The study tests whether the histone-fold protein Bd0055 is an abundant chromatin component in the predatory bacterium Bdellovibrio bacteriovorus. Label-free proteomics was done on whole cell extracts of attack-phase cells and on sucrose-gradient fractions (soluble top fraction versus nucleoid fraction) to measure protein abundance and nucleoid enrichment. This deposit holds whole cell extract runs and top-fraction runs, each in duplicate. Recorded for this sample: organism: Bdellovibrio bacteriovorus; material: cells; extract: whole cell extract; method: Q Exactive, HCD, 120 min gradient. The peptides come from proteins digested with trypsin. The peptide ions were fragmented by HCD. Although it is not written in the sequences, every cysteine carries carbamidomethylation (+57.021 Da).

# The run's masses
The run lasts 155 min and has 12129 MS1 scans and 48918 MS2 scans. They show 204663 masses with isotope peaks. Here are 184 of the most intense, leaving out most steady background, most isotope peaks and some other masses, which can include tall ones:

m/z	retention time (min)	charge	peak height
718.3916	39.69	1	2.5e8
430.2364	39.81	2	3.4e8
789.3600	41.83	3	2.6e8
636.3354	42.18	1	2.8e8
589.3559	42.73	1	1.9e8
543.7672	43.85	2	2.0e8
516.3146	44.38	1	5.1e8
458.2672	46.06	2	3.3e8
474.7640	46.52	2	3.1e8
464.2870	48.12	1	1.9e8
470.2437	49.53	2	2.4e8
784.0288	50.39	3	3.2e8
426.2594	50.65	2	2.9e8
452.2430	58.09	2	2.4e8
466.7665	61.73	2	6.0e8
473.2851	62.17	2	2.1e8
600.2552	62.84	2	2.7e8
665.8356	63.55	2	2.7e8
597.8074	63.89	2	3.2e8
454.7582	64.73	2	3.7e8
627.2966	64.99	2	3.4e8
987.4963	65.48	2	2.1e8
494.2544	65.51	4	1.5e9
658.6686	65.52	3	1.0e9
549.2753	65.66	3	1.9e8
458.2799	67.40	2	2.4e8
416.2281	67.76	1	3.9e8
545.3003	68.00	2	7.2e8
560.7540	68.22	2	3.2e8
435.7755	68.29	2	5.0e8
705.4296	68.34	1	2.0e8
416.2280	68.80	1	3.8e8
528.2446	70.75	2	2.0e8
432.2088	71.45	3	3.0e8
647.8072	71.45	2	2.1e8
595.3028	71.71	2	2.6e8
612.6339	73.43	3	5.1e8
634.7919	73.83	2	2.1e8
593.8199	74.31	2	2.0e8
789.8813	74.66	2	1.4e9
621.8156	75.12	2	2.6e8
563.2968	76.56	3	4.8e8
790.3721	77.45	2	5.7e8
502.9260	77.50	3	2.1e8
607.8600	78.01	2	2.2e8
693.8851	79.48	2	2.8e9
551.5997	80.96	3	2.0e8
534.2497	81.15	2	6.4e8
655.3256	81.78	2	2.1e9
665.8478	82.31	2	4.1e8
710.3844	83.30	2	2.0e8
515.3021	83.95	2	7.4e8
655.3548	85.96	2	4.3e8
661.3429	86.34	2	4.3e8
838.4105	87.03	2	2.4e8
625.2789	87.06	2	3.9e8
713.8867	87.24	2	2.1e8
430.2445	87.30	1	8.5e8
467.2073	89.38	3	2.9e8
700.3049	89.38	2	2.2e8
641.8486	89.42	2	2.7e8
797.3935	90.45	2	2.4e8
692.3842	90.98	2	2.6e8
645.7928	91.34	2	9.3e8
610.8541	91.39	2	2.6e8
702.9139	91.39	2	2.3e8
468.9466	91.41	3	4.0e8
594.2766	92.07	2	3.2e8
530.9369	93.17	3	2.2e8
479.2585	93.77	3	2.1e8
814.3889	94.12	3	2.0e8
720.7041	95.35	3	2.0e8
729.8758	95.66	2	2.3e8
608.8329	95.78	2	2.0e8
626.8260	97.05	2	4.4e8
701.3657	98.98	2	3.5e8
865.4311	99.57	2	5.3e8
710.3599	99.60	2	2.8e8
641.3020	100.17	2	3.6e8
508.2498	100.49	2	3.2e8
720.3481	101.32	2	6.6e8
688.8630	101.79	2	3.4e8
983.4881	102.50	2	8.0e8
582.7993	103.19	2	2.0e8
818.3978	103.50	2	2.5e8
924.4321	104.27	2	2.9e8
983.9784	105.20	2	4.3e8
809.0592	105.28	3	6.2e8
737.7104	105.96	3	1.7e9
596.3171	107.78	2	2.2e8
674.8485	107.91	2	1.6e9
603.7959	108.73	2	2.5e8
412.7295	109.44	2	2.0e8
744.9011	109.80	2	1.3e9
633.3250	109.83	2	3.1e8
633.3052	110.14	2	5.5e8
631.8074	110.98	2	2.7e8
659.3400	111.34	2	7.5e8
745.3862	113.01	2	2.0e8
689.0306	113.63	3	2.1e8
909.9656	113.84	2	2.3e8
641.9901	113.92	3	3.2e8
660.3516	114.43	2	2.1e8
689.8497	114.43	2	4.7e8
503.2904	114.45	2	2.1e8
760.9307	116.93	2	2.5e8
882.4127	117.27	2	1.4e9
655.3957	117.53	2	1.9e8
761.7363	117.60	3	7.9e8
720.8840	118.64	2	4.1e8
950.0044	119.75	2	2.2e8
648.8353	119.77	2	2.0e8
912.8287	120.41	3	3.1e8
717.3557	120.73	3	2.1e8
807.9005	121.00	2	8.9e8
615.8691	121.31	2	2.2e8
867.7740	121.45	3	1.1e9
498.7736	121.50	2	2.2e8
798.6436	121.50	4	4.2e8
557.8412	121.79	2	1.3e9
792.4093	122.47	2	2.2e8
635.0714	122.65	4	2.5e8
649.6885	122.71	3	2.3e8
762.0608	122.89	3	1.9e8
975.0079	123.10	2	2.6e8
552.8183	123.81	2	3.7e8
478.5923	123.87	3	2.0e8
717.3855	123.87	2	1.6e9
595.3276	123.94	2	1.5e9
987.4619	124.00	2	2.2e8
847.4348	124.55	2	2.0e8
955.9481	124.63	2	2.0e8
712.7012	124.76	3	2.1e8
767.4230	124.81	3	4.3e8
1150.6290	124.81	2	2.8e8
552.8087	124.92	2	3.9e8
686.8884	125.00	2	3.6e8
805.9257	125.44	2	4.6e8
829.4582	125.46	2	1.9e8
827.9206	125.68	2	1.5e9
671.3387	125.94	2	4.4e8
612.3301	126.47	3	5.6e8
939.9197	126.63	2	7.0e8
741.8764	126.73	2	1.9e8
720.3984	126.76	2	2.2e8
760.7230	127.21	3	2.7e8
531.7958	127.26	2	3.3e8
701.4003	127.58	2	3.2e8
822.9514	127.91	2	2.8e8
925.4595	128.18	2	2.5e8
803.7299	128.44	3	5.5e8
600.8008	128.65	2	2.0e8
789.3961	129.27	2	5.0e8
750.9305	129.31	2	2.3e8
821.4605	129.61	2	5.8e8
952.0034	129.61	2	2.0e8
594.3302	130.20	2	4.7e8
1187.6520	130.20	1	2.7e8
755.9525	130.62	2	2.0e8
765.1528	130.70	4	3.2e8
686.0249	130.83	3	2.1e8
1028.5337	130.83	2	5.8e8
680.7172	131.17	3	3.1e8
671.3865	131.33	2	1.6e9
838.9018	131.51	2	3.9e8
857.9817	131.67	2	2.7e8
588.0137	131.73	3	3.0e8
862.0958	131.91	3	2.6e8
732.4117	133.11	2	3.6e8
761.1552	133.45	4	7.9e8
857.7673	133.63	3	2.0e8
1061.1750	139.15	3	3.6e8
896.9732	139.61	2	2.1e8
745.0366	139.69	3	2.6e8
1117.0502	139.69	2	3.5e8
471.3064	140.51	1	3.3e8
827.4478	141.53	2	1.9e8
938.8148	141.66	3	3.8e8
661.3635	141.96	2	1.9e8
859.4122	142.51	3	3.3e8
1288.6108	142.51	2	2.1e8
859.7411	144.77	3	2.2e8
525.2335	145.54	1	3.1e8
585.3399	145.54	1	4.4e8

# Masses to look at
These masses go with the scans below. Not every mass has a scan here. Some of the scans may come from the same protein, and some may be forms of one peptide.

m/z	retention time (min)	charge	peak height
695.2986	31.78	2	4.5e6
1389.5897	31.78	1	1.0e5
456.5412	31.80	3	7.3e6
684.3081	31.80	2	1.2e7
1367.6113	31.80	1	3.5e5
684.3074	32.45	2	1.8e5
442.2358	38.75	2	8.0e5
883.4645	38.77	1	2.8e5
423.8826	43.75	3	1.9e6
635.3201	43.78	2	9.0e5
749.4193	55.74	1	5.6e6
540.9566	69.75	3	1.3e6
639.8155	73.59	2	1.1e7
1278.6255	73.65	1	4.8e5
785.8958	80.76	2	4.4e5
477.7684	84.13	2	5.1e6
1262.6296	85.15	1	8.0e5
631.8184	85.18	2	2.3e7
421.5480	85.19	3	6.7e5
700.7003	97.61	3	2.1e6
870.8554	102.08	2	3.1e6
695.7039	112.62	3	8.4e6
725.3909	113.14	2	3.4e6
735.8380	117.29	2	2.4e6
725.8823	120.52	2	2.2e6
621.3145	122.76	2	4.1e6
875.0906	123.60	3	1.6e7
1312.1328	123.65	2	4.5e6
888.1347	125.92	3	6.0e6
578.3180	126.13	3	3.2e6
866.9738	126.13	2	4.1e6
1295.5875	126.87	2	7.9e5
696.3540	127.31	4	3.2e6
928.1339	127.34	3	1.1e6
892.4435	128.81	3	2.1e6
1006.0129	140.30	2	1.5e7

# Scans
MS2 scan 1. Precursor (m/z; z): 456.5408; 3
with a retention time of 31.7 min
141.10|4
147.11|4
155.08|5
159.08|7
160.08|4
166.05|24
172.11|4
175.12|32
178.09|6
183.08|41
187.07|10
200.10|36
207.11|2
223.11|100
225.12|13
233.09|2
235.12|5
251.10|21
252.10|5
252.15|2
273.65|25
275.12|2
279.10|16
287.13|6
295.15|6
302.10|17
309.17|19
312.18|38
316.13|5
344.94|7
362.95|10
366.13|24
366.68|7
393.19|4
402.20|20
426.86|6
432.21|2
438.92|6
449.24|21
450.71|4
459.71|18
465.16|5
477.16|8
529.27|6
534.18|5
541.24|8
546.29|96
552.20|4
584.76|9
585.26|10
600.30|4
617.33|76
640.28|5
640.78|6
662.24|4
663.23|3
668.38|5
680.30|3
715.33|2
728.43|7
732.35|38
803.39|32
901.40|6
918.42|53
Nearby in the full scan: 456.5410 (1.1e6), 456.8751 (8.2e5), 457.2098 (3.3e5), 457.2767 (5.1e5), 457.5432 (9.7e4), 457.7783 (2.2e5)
Ions assigned: y_1 (175.12); y_2 (312.18); y_3 (449.24); y_3^2 (225.12); y_4 (546.29); y_4^2 (273.65); y_5 (617.33); y_5^2 (309.17); y_6 (732.35); y_6^2 (366.68); y_7 (803.39); y_7^2 (402.20); y_8 (918.42); y_8^2 (459.71); y_9^2 (541.24); y_10^2 (584.76); b_2 (200.10); b_3 (287.13); y_2-17 (295.15); y_3-17 (432.21); y_4-17 (529.27); y_5-17 (600.30); y_7-18^2 (393.19); y_8-18^2 (450.71); y_11-17^2 (640.28); b_2-17 (183.08); a_2 (172.11); int(DA-28) (159.08); int(DA) (187.07); int(SY-28) (223.11); int(SY-18) (233.09); int(PH) (235.12); int(SY) (251.10); int(HH) (275.12); int(YD) (279.10); int(DAD) (302.10); int(SYD) (366.13); int(YDAD) (465.16); y_10^2 isotope (585.26); y_11-17^2 isotope (640.78)
Best match: AQSYDADAPHHR (0.99)
From: Cytochrome c domain-containing protein (Bd1611, Q6MML6)

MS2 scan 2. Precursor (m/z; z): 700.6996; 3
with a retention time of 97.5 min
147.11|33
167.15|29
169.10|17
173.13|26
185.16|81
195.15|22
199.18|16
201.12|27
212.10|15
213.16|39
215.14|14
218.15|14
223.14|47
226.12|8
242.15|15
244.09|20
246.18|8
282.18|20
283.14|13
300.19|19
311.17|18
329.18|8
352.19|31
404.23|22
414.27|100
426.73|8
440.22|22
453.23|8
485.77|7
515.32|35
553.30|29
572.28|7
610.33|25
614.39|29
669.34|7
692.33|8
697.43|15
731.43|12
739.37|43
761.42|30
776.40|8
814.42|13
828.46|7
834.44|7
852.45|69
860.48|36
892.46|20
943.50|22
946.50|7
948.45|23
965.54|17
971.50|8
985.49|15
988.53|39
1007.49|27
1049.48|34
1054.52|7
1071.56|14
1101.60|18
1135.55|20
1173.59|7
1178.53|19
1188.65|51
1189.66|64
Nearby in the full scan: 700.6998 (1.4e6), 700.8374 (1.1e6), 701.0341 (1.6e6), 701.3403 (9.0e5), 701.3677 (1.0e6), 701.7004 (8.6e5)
Ions assigned: y_1 (147.11); y_2 (246.18); y_4 (414.27); y_5 (515.32); y_6 (614.39); y_7 (761.42); y_8 (892.46); y_9 (1007.49); y_10 (1135.55); b_6 (610.33); b_7 (739.37); b_8 (852.45); b_8^2 (426.73); b_9 (965.54); y_3-17 (300.19); y_7-64 (697.43); y_8-64 (828.46); y_9-64 (943.50); y_10-64 (1071.56); b_3-17 (283.14); b_8-18 (834.44); int(PNV) (311.17); int(PNVE) (440.22); int(PNVEL) (553.30)
Best match: GNKPNVELIQDMM(ox)VTPAVK (0.90); else GNKPNVELIQDM(ox)MVTPAVK (0.05)
Localization is not certain.
From: Cytochrome c domain-containing protein (Bd1611, Q6MML6)

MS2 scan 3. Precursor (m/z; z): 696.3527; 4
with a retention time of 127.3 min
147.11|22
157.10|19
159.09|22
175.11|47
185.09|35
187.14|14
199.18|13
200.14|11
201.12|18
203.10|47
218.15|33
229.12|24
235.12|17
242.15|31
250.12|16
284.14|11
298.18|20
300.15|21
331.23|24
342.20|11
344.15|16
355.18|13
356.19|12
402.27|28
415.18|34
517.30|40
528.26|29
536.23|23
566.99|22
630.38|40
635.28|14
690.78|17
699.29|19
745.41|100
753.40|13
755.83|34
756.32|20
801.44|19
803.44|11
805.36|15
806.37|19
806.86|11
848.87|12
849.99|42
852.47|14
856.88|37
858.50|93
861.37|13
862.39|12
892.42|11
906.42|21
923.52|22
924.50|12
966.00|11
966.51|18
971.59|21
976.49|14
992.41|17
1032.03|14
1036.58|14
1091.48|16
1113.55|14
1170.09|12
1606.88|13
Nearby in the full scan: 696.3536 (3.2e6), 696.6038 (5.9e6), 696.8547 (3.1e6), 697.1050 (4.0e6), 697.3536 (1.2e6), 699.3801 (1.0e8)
Ions assigned: y_1 (147.11); y_2 (218.15); y_3 (331.23); y_4 (402.27); y_5 (517.30); y_6 (630.38); y_7 (745.41); y_8 (858.50); y_9 (971.59); y_14^2 (803.44); y_17^2 (966.00); y_20^2 (1170.09); b_2 (203.10); b_14^2 (856.88); b_15^2 (906.42); y_2-18 (200.14); y_2-17 (201.12); b_2-18 (185.09); b_3-18 (298.18); a_2 (175.11); int(LD) (229.12); int(HP) (235.12); int(LQ) (242.15); int(IDA) (300.15); int(ILD) (342.20); int(DID) (344.15); int(LQN) (356.19); int(DIDA) (415.18); int(PHWD) (536.23); immonium W (159.09)
Best match: TTLQNYMTSHPHWDVILDIDALAK (0.99)
From: Prolyl oligopeptidase family protein (Bd3466, Q6MHS4)

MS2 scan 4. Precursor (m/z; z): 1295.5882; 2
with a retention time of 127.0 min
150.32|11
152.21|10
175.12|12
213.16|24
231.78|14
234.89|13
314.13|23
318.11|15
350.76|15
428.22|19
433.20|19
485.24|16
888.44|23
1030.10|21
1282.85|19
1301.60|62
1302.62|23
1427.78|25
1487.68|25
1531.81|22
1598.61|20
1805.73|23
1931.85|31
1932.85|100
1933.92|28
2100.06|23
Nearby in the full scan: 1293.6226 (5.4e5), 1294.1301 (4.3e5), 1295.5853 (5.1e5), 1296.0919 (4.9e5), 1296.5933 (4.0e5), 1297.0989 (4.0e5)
Ions assigned: y_4 (433.20); y_8 (888.44); y_11 (1301.60); y_13 (1487.68); y_17 (1931.85); b_2 (213.16); int(PTD) (314.13); int(MEG) (318.11)
Best match: LVMEGEPTDMSVYSYVQLDGDNK (0.90)
From: Prolyl oligopeptidase family protein (Bd3466, Q6MHS4)

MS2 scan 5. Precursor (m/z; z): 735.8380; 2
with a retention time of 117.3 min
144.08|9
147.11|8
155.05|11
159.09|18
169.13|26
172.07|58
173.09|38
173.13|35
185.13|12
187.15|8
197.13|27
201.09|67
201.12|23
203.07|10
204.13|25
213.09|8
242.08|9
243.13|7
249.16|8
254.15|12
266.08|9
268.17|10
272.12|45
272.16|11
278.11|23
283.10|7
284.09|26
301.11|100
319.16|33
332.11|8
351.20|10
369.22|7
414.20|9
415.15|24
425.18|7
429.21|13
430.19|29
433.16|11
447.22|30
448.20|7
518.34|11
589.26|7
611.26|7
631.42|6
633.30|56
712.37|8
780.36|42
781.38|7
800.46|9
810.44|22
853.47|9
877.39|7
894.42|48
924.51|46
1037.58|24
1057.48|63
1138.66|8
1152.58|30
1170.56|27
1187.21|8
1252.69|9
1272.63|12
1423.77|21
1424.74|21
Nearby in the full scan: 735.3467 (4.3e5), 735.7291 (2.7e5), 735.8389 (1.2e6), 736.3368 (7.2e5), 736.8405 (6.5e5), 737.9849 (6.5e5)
Ions assigned: y_1 (147.11); y_2 (204.13); y_3 (319.16); y_4 (447.22); y_5 (633.30); y_6 (780.36); y_8 (1057.48); y_9 (1170.56); b_2 (172.07); b_3 (301.11); b_4 (414.20); y_4-18 (429.21); y_4-17 (430.19); y_7-17 (877.39); b_2-17 (155.05); b_3-18 (283.10); b_3-17 (284.09); a_2 (144.08); int(EL) (243.13); int(YN) (278.11); int(YNF) (425.18); int(YNFW) (611.26); immonium W (159.09)
Best match: NGELYNFWQDGK (0.99)
From: Prolyl oligopeptidase family protein (Bd3466, Q6MHS4)

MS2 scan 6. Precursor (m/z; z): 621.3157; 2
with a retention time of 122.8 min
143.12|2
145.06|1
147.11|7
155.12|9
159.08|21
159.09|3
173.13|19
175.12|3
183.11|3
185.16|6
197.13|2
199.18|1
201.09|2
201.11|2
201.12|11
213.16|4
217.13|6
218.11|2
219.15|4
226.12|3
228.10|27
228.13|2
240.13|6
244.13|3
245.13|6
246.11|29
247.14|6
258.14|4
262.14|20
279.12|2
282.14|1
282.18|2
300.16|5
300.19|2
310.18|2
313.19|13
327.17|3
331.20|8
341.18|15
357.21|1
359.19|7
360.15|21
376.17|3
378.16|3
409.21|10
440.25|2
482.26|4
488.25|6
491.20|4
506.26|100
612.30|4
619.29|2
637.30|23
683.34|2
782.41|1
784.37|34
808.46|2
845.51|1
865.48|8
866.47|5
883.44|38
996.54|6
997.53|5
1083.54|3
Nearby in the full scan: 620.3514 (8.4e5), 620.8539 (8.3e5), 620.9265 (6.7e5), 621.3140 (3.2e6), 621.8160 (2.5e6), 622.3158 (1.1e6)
Ions assigned: y_1 (147.11); y_2 (262.14); y_3 (409.21); y_4 (506.26); y_5 (637.30); y_6 (784.37); y_7 (883.44); b_2 (159.08); b_3 (246.11); b_4 (359.19); y_2-18 (244.13); y_4-18 (488.25); y_5-18 (619.29); b_3-18 (228.10); b_4-18 (341.18); b_5-18 (440.25); a_3 (218.11); a_4 (331.20); int(GS) (145.06); int(SI-28) (173.13); int(SI-18) (183.11); int(IV-28) (185.16); int(SI) (201.12); int(IV) (213.16); int(PF-28) (217.13); int(VF-28) (219.15); int(GSI-18) (240.13); int(PF) (245.13); int(VF) (247.14); int(GSI) (258.14); int(FM) (279.12); int(SIV-18) (282.18); int(SIV) (300.19); int(GSIV) (357.21); int(PFD) (360.15); int(FMP) (376.17); int(MPFD) (491.20)
Best match: TGSIVFMPFDK (0.99)
From: Prolyl oligopeptidase family protein (Bd3466, Q6MHS4)

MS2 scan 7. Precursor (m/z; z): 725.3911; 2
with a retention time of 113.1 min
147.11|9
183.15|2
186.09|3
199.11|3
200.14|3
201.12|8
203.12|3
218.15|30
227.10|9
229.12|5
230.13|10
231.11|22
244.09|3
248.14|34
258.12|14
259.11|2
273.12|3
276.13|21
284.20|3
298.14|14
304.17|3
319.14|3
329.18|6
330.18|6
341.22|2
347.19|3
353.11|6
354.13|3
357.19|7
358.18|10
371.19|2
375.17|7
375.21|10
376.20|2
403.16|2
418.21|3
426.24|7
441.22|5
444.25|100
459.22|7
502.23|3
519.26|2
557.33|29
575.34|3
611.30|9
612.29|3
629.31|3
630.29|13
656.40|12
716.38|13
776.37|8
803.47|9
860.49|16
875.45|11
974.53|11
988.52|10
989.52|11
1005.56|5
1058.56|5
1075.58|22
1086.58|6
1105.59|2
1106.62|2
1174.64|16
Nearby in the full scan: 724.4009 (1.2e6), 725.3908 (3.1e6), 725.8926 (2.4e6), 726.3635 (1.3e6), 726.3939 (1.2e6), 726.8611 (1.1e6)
Ions assigned: y_1 (147.11); y_2 (218.15); y_3 (347.19); y_4 (444.25); y_5 (557.33); y_6 (656.40); y_7 (803.47); y_8 (860.49); y_9 (974.53); y_10 (1075.58); y_11 (1174.64); b_2 (276.13); y_2-18 (200.14); y_2-17 (201.12); y_3-18 (329.18); y_4-18 (426.24); y_10-17 (1058.56); b_2-18 (258.12); b_2-17 (259.11); b_3-18 (357.19); b_3-17 (358.18); b_4-17 (459.22); b_6-18 (629.31); b_6-17 (630.29); b_7-18 (776.37); b_8-18 (875.45); b_9-18 (988.52); a_2 (248.14); precursor-18^2 (716.38); int(PE-28) (199.11); int(PE) (227.10); int(TNG) (273.12); int(PEA) (298.14); int(GFV) (304.17); int(NGF) (319.14); int(NGFV) (418.21); b_9-18 isotope (989.52)
Best match: QFVTNGFVLPEAK (0.99)
From: Prolyl oligopeptidase family protein (Bd3466, Q6MHS4)

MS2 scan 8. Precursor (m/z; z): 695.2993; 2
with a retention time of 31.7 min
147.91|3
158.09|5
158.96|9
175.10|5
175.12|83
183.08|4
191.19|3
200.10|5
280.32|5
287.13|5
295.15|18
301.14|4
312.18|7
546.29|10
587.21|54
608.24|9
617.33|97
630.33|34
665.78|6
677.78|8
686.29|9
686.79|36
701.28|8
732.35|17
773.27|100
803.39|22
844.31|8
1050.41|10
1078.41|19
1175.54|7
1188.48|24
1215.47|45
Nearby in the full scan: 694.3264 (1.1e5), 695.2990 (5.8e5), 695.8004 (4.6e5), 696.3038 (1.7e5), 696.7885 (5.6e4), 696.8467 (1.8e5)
Relative to scan 1, the neutral mass is about 21.98 Da heavier. Recurring here: scan 1's b_2, b_3, y_1, y_2, y_4, y_5, y_6 and y_7.
Ions assigned: y_1 (175.12); y_2 (312.18); y_4 (546.29); y_5 (617.33); y_6 (732.35); y_7 (803.39); b_2 (200.10); b_3 (287.13); b_5 (587.21); b_7 (773.27); b_8 (844.31); b_10 (1078.41); b_11 (1215.47); b_11^2 (608.24); y_1-17 (158.09); y_2-17 (295.15); b_2-17 (183.08); precursor-18^2 (686.29); precursor-17^2 (686.79)
Best match: AQSYDADAPHHR plus a sodium ion in place of a proton (+21.982 Da), site not determined (0.90)
From: Cytochrome c domain-containing protein (Bd1611, Q6MML6)

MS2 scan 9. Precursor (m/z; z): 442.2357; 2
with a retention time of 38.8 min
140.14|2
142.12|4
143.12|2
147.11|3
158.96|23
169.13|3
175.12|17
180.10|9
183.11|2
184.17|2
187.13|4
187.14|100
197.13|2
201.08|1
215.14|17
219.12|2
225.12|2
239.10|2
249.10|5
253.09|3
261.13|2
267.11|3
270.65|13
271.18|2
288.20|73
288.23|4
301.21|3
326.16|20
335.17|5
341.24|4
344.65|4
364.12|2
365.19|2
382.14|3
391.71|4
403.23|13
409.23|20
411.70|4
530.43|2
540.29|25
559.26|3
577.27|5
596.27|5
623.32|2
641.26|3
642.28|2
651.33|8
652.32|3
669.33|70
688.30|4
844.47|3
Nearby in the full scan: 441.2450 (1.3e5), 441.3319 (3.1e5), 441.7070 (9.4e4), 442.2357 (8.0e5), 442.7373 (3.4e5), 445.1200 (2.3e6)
Ions assigned: y_1 (175.12); y_2 (288.20); y_3 (403.23); y_4 (540.29); y_4^2 (270.65); y_5 (669.33); y_5^2 (335.17); y_6^2 (391.71); b_2 (215.14); b_5 (596.27); y_2-17 (271.18); y_5-18 (651.33); y_5-18^2 (326.16); b_2-18 (197.13); a_2 (187.14); int(EH-18) (249.10); int(HD) (253.09); int(EH) (267.11)
Best match: TIEHDLR (0.99)
From: Prolyl oligopeptidase family protein (Bd3466, Q6MHS4)

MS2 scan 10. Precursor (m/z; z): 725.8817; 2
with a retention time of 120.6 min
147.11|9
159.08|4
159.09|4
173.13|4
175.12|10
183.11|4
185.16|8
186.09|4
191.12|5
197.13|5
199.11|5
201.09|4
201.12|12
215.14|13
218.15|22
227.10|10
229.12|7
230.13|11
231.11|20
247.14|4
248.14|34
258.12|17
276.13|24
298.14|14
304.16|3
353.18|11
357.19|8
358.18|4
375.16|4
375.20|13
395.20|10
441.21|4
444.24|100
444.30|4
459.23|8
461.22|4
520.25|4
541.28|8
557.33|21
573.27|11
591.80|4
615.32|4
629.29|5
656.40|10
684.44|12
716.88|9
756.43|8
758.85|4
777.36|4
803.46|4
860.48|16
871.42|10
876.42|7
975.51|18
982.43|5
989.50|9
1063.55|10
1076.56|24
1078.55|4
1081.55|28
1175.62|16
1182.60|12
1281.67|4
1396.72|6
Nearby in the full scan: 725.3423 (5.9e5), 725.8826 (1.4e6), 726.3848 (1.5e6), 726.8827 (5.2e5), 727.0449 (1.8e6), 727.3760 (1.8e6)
Ions assigned: y_1 (147.11); y_2 (218.15); y_4 (444.24); y_5 (557.33); y_6 (656.40); y_7 (803.46); y_8 (860.48); y_9 (975.51); y_10 (1076.56); y_11 (1175.62); b_2 (276.13); b_3 (375.20); y_2-17 (201.12); b_2-18 (258.12); b_3-18 (357.19); b_3-17 (358.18); b_4-17 (459.23); b_5-18 (573.27); b_7-18 (777.36); b_8-18 (876.42); b_9-18 (989.50); a_2 (248.14); precursor-18^2 (716.88); int(PE-28) (199.11); int(EA) (201.09); int(PE) (227.10); int(FV) (247.14); int(PEA) (298.14); int(GFV) (304.16)
Best match: QFVTDGFVLPEAK (0.99)
From: Prolyl oligopeptidase family protein (Bd3466, Q6MHS4) (or a close relative)

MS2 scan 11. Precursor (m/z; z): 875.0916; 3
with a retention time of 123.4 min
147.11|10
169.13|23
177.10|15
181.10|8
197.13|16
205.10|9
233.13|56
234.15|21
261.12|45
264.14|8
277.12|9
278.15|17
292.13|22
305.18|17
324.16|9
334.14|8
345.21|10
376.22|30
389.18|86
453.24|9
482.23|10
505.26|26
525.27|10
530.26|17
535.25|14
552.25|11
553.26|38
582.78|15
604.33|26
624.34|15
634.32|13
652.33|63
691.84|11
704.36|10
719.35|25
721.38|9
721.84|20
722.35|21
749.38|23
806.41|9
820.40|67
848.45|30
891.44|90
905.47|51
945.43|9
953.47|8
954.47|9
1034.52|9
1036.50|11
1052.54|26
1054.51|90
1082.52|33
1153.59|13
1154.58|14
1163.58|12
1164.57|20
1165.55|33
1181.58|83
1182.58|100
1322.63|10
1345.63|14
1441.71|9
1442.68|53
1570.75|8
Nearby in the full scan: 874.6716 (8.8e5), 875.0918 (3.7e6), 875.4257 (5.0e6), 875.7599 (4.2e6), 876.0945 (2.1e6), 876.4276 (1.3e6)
Ions assigned: y_1 (147.11); y_2 (234.15); y_3 (305.18); y_4 (376.22); y_5 (505.26); y_6 (604.33); y_7 (719.35); y_8 (820.40); y_9 (891.44); y_10 (1054.51); y_12 (1345.63); y_13 (1442.68); y_13^2 (721.84); y_22^2 (1165.55); b_2 (197.13); b_7 (652.33); b_8 (749.38); b_9 (848.45); b_10 (905.47); b_11 (1052.54); b_12 (1181.58); y_10-18 (1036.50); y_11-18^2 (582.78); b_7-18 (634.32); b_12-18 (1163.58); a_2 (169.13); a_8 (721.38); a_12 (1153.59); int(GF-28) (177.10); int(GF) (205.10); int(PY-28) (233.13); int(PY) (261.12); int(YQ-28) (264.14); int(FE) (277.12); int(YQ) (292.13); int(PPE) (324.16); int(GFE) (334.14); int(PYQ) (389.18); int(PPEGT) (482.23); int(PVGFE) (530.26); int(PYQY) (552.25); int(PPEGTA) (553.26); y_13^2 isotope (722.35); b_12 isotope (1182.58)
Best match: VPPEGTAPVGFEPYQYATDVEAASK (0.98)
From: Cytochrome c domain-containing protein (Bd1611, Q6MML6)

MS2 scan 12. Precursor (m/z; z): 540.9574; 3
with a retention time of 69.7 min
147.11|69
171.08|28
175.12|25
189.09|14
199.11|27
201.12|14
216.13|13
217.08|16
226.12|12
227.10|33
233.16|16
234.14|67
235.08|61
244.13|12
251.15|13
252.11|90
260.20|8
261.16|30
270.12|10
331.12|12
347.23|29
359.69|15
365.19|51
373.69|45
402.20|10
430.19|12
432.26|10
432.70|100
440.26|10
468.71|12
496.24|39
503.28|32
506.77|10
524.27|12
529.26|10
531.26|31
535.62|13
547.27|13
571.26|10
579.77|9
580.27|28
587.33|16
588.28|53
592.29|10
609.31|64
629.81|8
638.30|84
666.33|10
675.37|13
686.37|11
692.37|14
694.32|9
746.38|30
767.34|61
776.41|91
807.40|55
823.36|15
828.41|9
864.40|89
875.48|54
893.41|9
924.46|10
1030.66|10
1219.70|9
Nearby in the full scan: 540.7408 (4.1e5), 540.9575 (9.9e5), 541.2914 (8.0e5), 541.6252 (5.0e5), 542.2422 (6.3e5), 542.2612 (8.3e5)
Ions assigned: y_1 (147.11); y_2 (234.14); y_3 (347.23); y_6 (675.37); y_7 (776.41); y_8 (875.48); y_9^2 (506.77); b_2 (252.11); b_3 (365.19); b_4 (496.24); b_5 (609.31); b_6 (746.38); b_6^2 (373.69); b_9^2 (531.26); b_10^2 (588.28); y_2-18 (216.13); b_2-17 (235.08); b_5-17 (592.29); b_7-17 (828.41); b_10-17^2 (579.77); int(TD-28) (189.09); int(VT) (201.12); int(TD) (217.08); int(HI) (251.15); int(TDN) (331.12); int(VTDN) (430.19)
Best match: NHIMLHVTDNVLSK (0.99)
From: Prolyl oligopeptidase family protein (Bd3466, Q6MHS4)

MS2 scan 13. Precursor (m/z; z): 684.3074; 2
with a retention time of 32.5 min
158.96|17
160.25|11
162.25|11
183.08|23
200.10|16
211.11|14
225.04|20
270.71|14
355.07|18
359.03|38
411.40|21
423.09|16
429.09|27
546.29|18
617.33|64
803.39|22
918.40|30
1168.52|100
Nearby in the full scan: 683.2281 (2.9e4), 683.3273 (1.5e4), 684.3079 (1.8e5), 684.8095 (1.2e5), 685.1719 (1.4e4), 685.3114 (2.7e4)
Same neutral mass as scan 1, at another charge. Shared peaks include scan 1's b_2, y_4, y_5, y_7 and y_8.
Ions assigned: y_4 (546.29); y_5 (617.33); y_7 (803.39); y_8 (918.40); y_10 (1168.52); b_2 (200.10); b_2-17 (183.08)
Best match: AQSYDADAPHHR (0.90)
From: Cytochrome c domain-containing protein (Bd1611, Q6MML6)

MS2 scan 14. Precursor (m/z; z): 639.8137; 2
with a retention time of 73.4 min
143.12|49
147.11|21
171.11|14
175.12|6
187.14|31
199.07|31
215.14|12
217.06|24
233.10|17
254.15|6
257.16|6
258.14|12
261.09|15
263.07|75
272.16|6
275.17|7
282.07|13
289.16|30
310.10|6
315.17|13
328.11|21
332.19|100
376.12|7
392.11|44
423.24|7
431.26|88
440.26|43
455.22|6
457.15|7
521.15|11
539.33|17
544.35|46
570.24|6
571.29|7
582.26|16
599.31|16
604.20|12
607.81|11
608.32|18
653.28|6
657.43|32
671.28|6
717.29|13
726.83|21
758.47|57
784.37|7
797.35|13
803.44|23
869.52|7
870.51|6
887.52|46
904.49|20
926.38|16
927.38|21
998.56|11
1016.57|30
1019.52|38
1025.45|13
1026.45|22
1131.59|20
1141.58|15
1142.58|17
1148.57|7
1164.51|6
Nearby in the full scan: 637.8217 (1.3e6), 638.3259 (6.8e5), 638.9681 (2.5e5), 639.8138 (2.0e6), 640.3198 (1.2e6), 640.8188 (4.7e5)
Ions assigned: y_1 (147.11); y_2 (275.17); y_3 (332.19); y_4 (431.26); y_5 (544.35); y_6 (657.43); y_7 (758.47); y_8 (887.52); y_9 (1016.57); y_10 (1131.59); b_2 (263.07); b_3 (392.11); b_4 (521.15); y_2-18 (257.16); y_2-17 (258.14); y_3-17 (315.17); y_9-18 (998.56); b_2-64 (199.07); b_3-64 (328.11); b_4-64 (457.15); b_5-18 (604.20); b_7-64 (784.37); precursor-64^2 (607.81); int(TL-28) (187.14); int(TL) (215.14)
Best match: M(ox)DEETLIVGQK (0.99)
From: Cytochrome c domain-containing protein (Bd1611, Q6MML6)

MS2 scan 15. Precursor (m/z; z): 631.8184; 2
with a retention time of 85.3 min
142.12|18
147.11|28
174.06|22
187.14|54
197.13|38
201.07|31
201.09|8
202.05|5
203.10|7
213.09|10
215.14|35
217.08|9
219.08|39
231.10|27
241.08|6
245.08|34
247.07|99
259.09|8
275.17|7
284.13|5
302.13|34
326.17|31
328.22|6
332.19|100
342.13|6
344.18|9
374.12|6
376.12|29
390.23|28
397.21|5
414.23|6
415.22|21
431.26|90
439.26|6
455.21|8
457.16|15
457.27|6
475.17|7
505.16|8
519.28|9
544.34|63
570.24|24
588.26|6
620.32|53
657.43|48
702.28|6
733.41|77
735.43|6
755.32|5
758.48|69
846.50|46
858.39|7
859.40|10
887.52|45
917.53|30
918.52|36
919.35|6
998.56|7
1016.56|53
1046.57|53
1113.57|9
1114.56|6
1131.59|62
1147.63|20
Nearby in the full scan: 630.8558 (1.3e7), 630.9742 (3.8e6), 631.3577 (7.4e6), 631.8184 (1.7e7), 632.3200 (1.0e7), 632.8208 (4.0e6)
Against scan 14, the neutral mass is about 15.99 Da lighter. Recurring here: scan 14's y_3, y_4, y_5, y_6, y_7, y_8, y_9 and y_10. Moved by the same mass: that scan's b_2 to 247.07, b_3 to 376.12, b_4 to 505.16.
Ions assigned: y_1 (147.11); y_2 (275.17); y_3 (332.19); y_4 (431.26); y_5 (544.34); y_6 (657.43); y_7 (758.48); y_8 (887.52); y_9 (1016.56); y_10 (1131.59); b_2 (247.07); b_3 (376.12); b_4 (505.16); y_4-17 (414.23); y_9-18 (998.56); y_10-18 (1113.57); y_10-17 (1114.56); a_2 (219.08); int(TL-28) (187.14); int(TL-18) (197.13); int(ET-28) (203.10); int(ET-18) (213.09); int(TL) (215.14); int(DE-28) (217.08); int(ET) (231.10); int(EE-18) (241.08); int(DE) (245.08); int(EE) (259.09); int(ETL-18) (326.17); int(TLI) (328.22); int(ETL) (344.18); int(DEE) (374.12)
Best match: MDEETLIVGQK (0.99)
From: Cytochrome c domain-containing protein (Bd1611, Q6MML6)

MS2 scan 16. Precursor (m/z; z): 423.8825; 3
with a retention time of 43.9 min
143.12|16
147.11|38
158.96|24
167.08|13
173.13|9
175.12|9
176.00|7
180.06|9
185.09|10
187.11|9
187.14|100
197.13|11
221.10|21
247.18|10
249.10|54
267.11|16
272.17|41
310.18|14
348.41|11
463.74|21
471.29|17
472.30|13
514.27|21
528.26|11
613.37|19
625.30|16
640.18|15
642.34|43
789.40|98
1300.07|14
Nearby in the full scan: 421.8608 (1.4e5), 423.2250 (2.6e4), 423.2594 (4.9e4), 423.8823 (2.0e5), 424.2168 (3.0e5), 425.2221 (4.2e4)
Ions assigned: y_1 (175.12); y_2 (272.17); y_4 (514.27); y_5 (642.34); y_6 (789.40); y_7^2 (463.74); y_8^2 (528.26); y_5-17 (625.30); b_2-18 (197.13); a_2 (187.14); int(EH-18) (249.10); int(EH) (267.11)
Best match: TLEHFQQNPR (0.99)
From: Prolyl oligopeptidase family protein (Bd3466, Q6MHS4)

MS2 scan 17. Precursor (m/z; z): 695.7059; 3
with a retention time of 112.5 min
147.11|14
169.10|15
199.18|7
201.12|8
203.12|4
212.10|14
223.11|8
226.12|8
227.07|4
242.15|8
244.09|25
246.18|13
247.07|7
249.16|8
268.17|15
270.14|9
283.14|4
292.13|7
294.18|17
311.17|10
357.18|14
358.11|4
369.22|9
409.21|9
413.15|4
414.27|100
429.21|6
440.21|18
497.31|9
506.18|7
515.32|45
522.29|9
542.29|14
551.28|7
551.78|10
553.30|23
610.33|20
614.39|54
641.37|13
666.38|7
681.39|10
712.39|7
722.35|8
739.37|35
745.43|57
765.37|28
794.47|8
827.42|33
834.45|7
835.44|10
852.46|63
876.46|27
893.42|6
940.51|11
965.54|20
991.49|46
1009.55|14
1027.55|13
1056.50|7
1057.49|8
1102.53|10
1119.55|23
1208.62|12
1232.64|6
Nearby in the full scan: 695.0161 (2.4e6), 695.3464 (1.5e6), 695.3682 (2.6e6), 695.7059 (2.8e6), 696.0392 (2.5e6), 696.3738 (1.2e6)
Ions assigned: y_1 (147.11); y_2 (246.18); y_4 (414.27); y_5 (515.32); y_6 (614.39); y_7 (745.43); y_8 (876.46); y_9 (991.49); y_10 (1119.55); y_11 (1232.64); b_6 (610.33); b_7 (739.37); b_8 (852.46); b_9 (965.54); b_11 (1208.62); y_5-18 (497.31); y_5-18^2 (249.16); y_10-17 (1102.53); y_10-18^2 (551.28); b_3-17 (283.14); b_7-17 (722.35); b_8-18 (834.45); b_8-17 (835.44); int(PA) (169.10); int(VT) (201.12); int(PN) (212.10); int(IQ) (242.15); int(QD) (244.09); int(DM) (247.07); int(PAV) (268.17); int(TPA) (270.14); int(PNV) (311.17); int(IQD) (357.18); int(VTPA) (369.22); int(PNVE) (440.21); int(QDMM) (506.18); int(PNVEL) (553.30); int(PNVELI) (666.38); y_10-18^2 isotope (551.78)
Best match: GNKPNVELIQDMMVTPAVK as its M+1 isotope (0.90)
From: Cytochrome c domain-containing protein (Bd1611, Q6MML6)

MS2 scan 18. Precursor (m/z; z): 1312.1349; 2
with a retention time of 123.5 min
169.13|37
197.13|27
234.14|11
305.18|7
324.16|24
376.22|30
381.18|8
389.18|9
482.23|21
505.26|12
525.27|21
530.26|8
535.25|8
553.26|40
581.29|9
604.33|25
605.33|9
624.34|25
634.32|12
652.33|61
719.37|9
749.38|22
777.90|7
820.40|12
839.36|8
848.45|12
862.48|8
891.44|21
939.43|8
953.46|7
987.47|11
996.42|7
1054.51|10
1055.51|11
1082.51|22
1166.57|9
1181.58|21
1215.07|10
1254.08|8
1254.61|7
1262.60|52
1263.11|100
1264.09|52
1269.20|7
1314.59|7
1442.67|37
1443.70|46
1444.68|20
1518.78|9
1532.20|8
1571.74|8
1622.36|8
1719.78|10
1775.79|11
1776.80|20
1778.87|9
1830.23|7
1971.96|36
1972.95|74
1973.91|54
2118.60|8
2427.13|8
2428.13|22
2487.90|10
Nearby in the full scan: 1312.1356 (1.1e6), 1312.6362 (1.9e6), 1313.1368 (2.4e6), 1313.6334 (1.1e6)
The same neutral mass as scan 11, in a different charge state and at about the same time. The peaks in common include scan 11's y_4, y_5, y_6, y_7, y_8, y_9, y_10 and y_13.
Ions assigned: y_2 (234.14); y_3 (305.18); y_4 (376.22); y_5 (505.26); y_6 (604.33); y_7 (719.37); y_8 (820.40); y_9 (891.44); y_10 (1054.51); y_13 (1442.67); y_14 (1571.74); y_16 (1775.79); y_18 (1971.96); y_23 (2427.13); y_24^2 (1262.60); b_2 (197.13); b_6 (581.29); b_7 (652.33); b_8 (749.38); b_9 (848.45); b_12 (1181.58); y_24-17^2 (1254.08); b_7-18 (634.32); a_2 (169.13); a_7 (624.34); int(PPE) (324.16); int(PPEG) (381.18); int(PYQ) (389.18); int(PPEGT) (482.23); int(PVGFE) (530.26); int(PPEGTA) (553.26); y_10 isotope (1055.51); y_24^2 isotope (1263.11); y_16 isotope (1776.80); y_18 isotope (1972.95); y_23 isotope (2428.13)
Best match: VPPEGTAPVGFEPYQYATDVEAASK (0.99)
From: Cytochrome c domain-containing protein (Bd1611, Q6MML6)

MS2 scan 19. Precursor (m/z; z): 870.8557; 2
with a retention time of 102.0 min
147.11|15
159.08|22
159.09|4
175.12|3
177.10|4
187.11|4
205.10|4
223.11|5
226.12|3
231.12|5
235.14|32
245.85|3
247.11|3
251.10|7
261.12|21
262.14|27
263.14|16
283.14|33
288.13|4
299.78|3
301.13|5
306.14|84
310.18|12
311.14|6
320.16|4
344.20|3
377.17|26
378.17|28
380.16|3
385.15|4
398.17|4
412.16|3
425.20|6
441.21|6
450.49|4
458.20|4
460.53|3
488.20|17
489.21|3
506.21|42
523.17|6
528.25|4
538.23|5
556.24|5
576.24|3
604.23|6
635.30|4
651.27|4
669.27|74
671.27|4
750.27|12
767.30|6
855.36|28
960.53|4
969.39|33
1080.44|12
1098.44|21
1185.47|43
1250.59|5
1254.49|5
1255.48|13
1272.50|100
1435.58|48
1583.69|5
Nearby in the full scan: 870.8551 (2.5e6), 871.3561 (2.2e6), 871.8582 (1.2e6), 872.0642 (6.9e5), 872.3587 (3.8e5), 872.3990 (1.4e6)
Ions assigned: y_1 (147.11); y_2 (262.14); y_3 (377.17); y_4 (506.21); y_5 (669.27); y_6 (855.36); y_7 (969.39); y_8 (1098.44); y_9 (1185.47); y_10 (1272.50); b_2 (159.08); b_3 (306.14); b_5 (556.24); y_4-18 (488.20); y_5-18 (651.27); y_10-18 (1254.49); y_10-17 (1255.48); b_3-18 (288.13); b_5-18 (538.23); int(GF-28) (177.10); int(GF) (205.10); int(YS-28) (223.11); int(YS) (251.10); int(FY-28) (283.14); int(NW) (301.13); int(FY) (311.14); int(FYS) (398.17); int(YEDD) (523.17); immonium W (159.09)
Best match: TGFYSSENWYEDDK (0.99)
From: Prolyl oligopeptidase family protein (Bd3466, Q6MHS4)

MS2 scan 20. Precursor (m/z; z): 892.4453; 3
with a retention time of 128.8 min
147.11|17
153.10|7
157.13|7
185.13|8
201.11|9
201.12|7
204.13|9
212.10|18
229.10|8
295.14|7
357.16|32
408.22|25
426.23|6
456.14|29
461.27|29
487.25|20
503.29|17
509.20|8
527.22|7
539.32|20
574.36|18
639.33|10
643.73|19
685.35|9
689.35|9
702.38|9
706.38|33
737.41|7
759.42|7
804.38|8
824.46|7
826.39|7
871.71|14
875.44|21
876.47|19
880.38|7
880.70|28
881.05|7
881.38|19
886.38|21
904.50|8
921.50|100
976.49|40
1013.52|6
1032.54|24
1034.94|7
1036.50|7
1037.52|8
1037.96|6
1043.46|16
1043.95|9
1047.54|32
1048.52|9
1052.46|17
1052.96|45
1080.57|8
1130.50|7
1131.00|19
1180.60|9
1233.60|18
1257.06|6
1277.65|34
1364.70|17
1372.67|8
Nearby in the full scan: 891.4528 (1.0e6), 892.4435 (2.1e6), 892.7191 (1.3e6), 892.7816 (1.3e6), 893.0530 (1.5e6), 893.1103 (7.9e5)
Ions assigned: y_1 (147.11); y_2 (204.13); y_5 (461.27); y_6 (574.36); y_7 (737.41); y_8 (824.46); y_9 (921.50); y_11 (1180.60); y_12 (1277.65); y_12^2 (639.33); y_13 (1364.70); b_2 (212.10); b_4 (426.23); b_5 (539.32); b_6 (702.38); b_7 (759.42); b_10 (1036.50); y_10-17 (1032.54); b_3-18 (295.14); b_4-18 (408.22); b_6-17 (685.35); int(PMQ) (357.16)
Best match: NPTLLYGYGGFQSPMQPSYLGTVGK (0.99)
From: Prolyl oligopeptidase family protein (Bd3466, Q6MHS4)

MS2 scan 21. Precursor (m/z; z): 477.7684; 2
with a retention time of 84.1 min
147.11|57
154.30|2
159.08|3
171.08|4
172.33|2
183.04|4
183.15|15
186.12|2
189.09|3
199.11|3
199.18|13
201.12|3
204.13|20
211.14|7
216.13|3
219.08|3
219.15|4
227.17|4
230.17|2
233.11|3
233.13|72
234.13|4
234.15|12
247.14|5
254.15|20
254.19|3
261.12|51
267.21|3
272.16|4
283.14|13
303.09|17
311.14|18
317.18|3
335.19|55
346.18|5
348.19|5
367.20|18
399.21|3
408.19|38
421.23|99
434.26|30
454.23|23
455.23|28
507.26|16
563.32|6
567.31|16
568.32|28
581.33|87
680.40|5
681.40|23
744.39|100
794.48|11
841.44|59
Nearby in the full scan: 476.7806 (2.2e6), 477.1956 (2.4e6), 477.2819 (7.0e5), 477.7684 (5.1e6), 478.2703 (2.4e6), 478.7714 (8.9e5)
Ions assigned: y_1 (147.11); y_2 (234.15); y_3 (335.19); y_4 (434.26); y_5 (581.33); y_6 (744.39); y_7 (841.44); y_7^2 (421.23); b_2 (211.14); y_2-18 (216.13); y_3-18 (317.18); y_5-18 (563.32); a_2 (183.15); int(TS-18) (171.08); int(TS) (189.09); int(VT) (201.12); int(FV-28) (219.15); int(PY-28) (233.13); int(FV) (247.14); int(PY) (261.12); int(YF-28) (283.14); int(YF) (311.14); int(FVT) (348.19); int(PYF) (408.19); int(PYFV) (507.26)
Best match: IPYFVTSK (0.99)
From: Prolyl oligopeptidase family protein (Bd3466, Q6MHS4)
Looks chimeric with: GTLLISYGK (2+), giving b_2 (159.08); y_2 (204.13); b_3 (272.16); y_3 (367.20); y_4 (454.23); y_5 (567.31); y_6 (680.40)

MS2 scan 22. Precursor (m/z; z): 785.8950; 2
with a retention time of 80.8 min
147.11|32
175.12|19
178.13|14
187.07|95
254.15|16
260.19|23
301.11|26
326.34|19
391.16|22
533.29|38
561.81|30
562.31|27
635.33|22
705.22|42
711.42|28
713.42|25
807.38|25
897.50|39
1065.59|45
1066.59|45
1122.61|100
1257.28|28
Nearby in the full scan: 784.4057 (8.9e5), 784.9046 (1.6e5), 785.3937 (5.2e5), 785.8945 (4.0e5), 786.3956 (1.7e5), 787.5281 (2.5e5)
Ions assigned: y_1 (147.11); y_2 (260.19); y_6 (711.42); y_7 (897.50); y_9 (1065.59); y_9^2 (533.29); y_10 (1122.61); y_10^2 (561.81); y_11^2 (635.33); b_4 (301.11); int(GE) (187.07); int(GGEF) (391.16); y_9 isotope (1066.59)
Best match: GGGEFGPAWHQSVLK as its M+1 isotope (0.99)
From: Prolyl oligopeptidase family protein (Bd3466, Q6MHS4)

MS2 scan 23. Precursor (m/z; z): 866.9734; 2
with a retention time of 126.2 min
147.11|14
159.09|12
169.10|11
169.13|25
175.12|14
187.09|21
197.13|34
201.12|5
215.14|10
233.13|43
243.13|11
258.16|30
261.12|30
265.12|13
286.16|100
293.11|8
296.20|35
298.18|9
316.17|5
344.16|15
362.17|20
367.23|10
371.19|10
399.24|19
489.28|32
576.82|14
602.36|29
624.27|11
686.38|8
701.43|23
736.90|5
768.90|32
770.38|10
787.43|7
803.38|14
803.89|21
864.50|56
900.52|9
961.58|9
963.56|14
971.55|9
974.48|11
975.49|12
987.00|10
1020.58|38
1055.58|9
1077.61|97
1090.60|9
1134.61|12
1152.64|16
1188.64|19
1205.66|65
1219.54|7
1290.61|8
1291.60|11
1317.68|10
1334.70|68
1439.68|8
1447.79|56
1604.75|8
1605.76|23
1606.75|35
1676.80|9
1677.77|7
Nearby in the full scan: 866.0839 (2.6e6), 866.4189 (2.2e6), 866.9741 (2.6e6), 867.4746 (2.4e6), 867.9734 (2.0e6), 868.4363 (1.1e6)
Ions assigned: y_1 (175.12); y_4 (489.28); y_5 (602.36); y_6 (701.43); y_7 (864.50); y_8 (963.56); y_9 (1020.58); y_10 (1077.61); y_11 (1205.66); y_12 (1334.70); y_13 (1447.79); b_2 (286.16); b_3 (399.24); b_7 (770.38); y_11-17 (1188.64); y_12-17 (1317.68); a_2 (258.16); int(IS) (201.12); int(LE-28) (215.14); int(LE) (243.13); int(LEQ) (371.19); immonium W (159.09)
Best match: VWLEQGGVYVISNLR (0.99)
From: Prolyl oligopeptidase family protein (Bd3466, Q6MHS4)

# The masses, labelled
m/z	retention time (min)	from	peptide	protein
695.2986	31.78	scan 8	AQSYDADAPHHR and a sodium ion in place of a proton (+21.982 Da), position not fixed by the fragments	Cytochrome c domain-containing protein (Q6MML6)
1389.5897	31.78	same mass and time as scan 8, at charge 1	AQSYDADAPHHR + a sodium ion in place of a proton (+21.982 Da) (site open)	Cytochrome c domain-containing protein (Q6MML6)
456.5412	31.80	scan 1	AQSYDADAPHHR	Cytochrome c domain-containing protein (Q6MML6)
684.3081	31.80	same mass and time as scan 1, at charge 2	AQSYDADAPHHR	Cytochrome c domain-containing protein (Q6MML6)
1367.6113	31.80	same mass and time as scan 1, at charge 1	AQSYDADAPHHR	Cytochrome c domain-containing protein (Q6MML6)
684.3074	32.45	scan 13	AQSYDADAPHHR	Cytochrome c domain-containing protein (Q6MML6)
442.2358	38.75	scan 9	TIEHDLR	Prolyl oligopeptidase family protein (Q6MHS4)
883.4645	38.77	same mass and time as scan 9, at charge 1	TIEHDLR	Prolyl oligopeptidase family protein (Q6MHS4)
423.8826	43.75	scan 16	TLEHFQQNPR	Prolyl oligopeptidase family protein (Q6MHS4)
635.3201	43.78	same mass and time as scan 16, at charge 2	TLEHFQQNPR	Prolyl oligopeptidase family protein (Q6MHS4)
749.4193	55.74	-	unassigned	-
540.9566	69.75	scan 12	NHIMLHVTDNVLSK	Prolyl oligopeptidase family protein (Q6MHS4)
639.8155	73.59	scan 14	M(ox)DEETLIVGQK	Cytochrome c domain-containing protein (Q6MML6)
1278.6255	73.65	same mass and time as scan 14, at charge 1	M(ox)DEETLIVGQK	Cytochrome c domain-containing protein (Q6MML6)
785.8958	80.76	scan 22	GGGEFGPAWHQSVLK as its M+1 isotope	Prolyl oligopeptidase family protein (Q6MHS4)
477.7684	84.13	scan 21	IPYFVTSK	Prolyl oligopeptidase family protein (Q6MHS4)
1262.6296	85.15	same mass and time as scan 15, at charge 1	MDEETLIVGQK	Cytochrome c domain-containing protein (Q6MML6)
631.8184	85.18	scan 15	MDEETLIVGQK	Cytochrome c domain-containing protein (Q6MML6)
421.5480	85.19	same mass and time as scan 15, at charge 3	MDEETLIVGQK	Cytochrome c domain-containing protein (Q6MML6)
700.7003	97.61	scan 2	GNKPNVELIQDMM(ox)VTPAVK (site uncertain)	Cytochrome c domain-containing protein (Q6MML6)
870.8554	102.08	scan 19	TGFYSSENWYEDDK	Prolyl oligopeptidase family protein (Q6MHS4)
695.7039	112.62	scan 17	GNKPNVELIQDMMVTPAVK as its M+1 isotope	Cytochrome c domain-containing protein (Q6MML6)
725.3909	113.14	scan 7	QFVTNGFVLPEAK	Prolyl oligopeptidase family protein (Q6MHS4)
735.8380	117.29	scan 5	NGELYNFWQDGK	Prolyl oligopeptidase family protein (Q6MHS4)
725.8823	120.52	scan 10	QFVTDGFVLPEAK	Prolyl oligopeptidase family protein (Q6MHS4) (or a close relative)
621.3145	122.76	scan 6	TGSIVFMPFDK	Prolyl oligopeptidase family protein (Q6MHS4)
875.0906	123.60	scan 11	VPPEGTAPVGFEPYQYATDVEAASK	Cytochrome c domain-containing protein (Q6MML6)
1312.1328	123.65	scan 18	VPPEGTAPVGFEPYQYATDVEAASK	Cytochrome c domain-containing protein (Q6MML6)
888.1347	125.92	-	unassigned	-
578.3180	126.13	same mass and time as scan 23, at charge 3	VWLEQGGVYVISNLR	Prolyl oligopeptidase family protein (Q6MHS4)
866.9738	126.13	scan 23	VWLEQGGVYVISNLR	Prolyl oligopeptidase family protein (Q6MHS4)
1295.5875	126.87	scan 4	LVMEGEPTDMSVYSYVQLDGDNK	Prolyl oligopeptidase family protein (Q6MHS4)
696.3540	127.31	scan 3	TTLQNYMTSHPHWDVILDIDALAK	Prolyl oligopeptidase family protein (Q6MHS4)
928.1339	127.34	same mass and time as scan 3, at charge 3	TTLQNYMTSHPHWDVILDIDALAK	Prolyl oligopeptidase family protein (Q6MHS4)
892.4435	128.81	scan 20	NPTLLYGYGGFQSPMQPSYLGTVGK	Prolyl oligopeptidase family protein (Q6MHS4)
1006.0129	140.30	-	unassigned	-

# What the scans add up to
- Scans 1, 2, 8, 11, 13, 14, 15, 17 and 18: 4 peptides of Cytochrome c domain-containing protein (Bd1611, Q6MML6). These scans cover residues 28-58, 62-86 and 96-106 of its 193 residues.
- Scans 3, 4, 5, 6, 7, 9, 10, 12, 16, 19, 20, 21, 22 and 23: 14 peptides of Prolyl oligopeptidase family protein (Bd3466, Q6MHS4). These scans cover residues 55-64, 67-73, 89-100, 109-132, 176-188, 233-255, 263-276, 311-321, 352-365, 457-464 and 473-527 of its 701 residues. 1 of the peptides could also come from a close relative.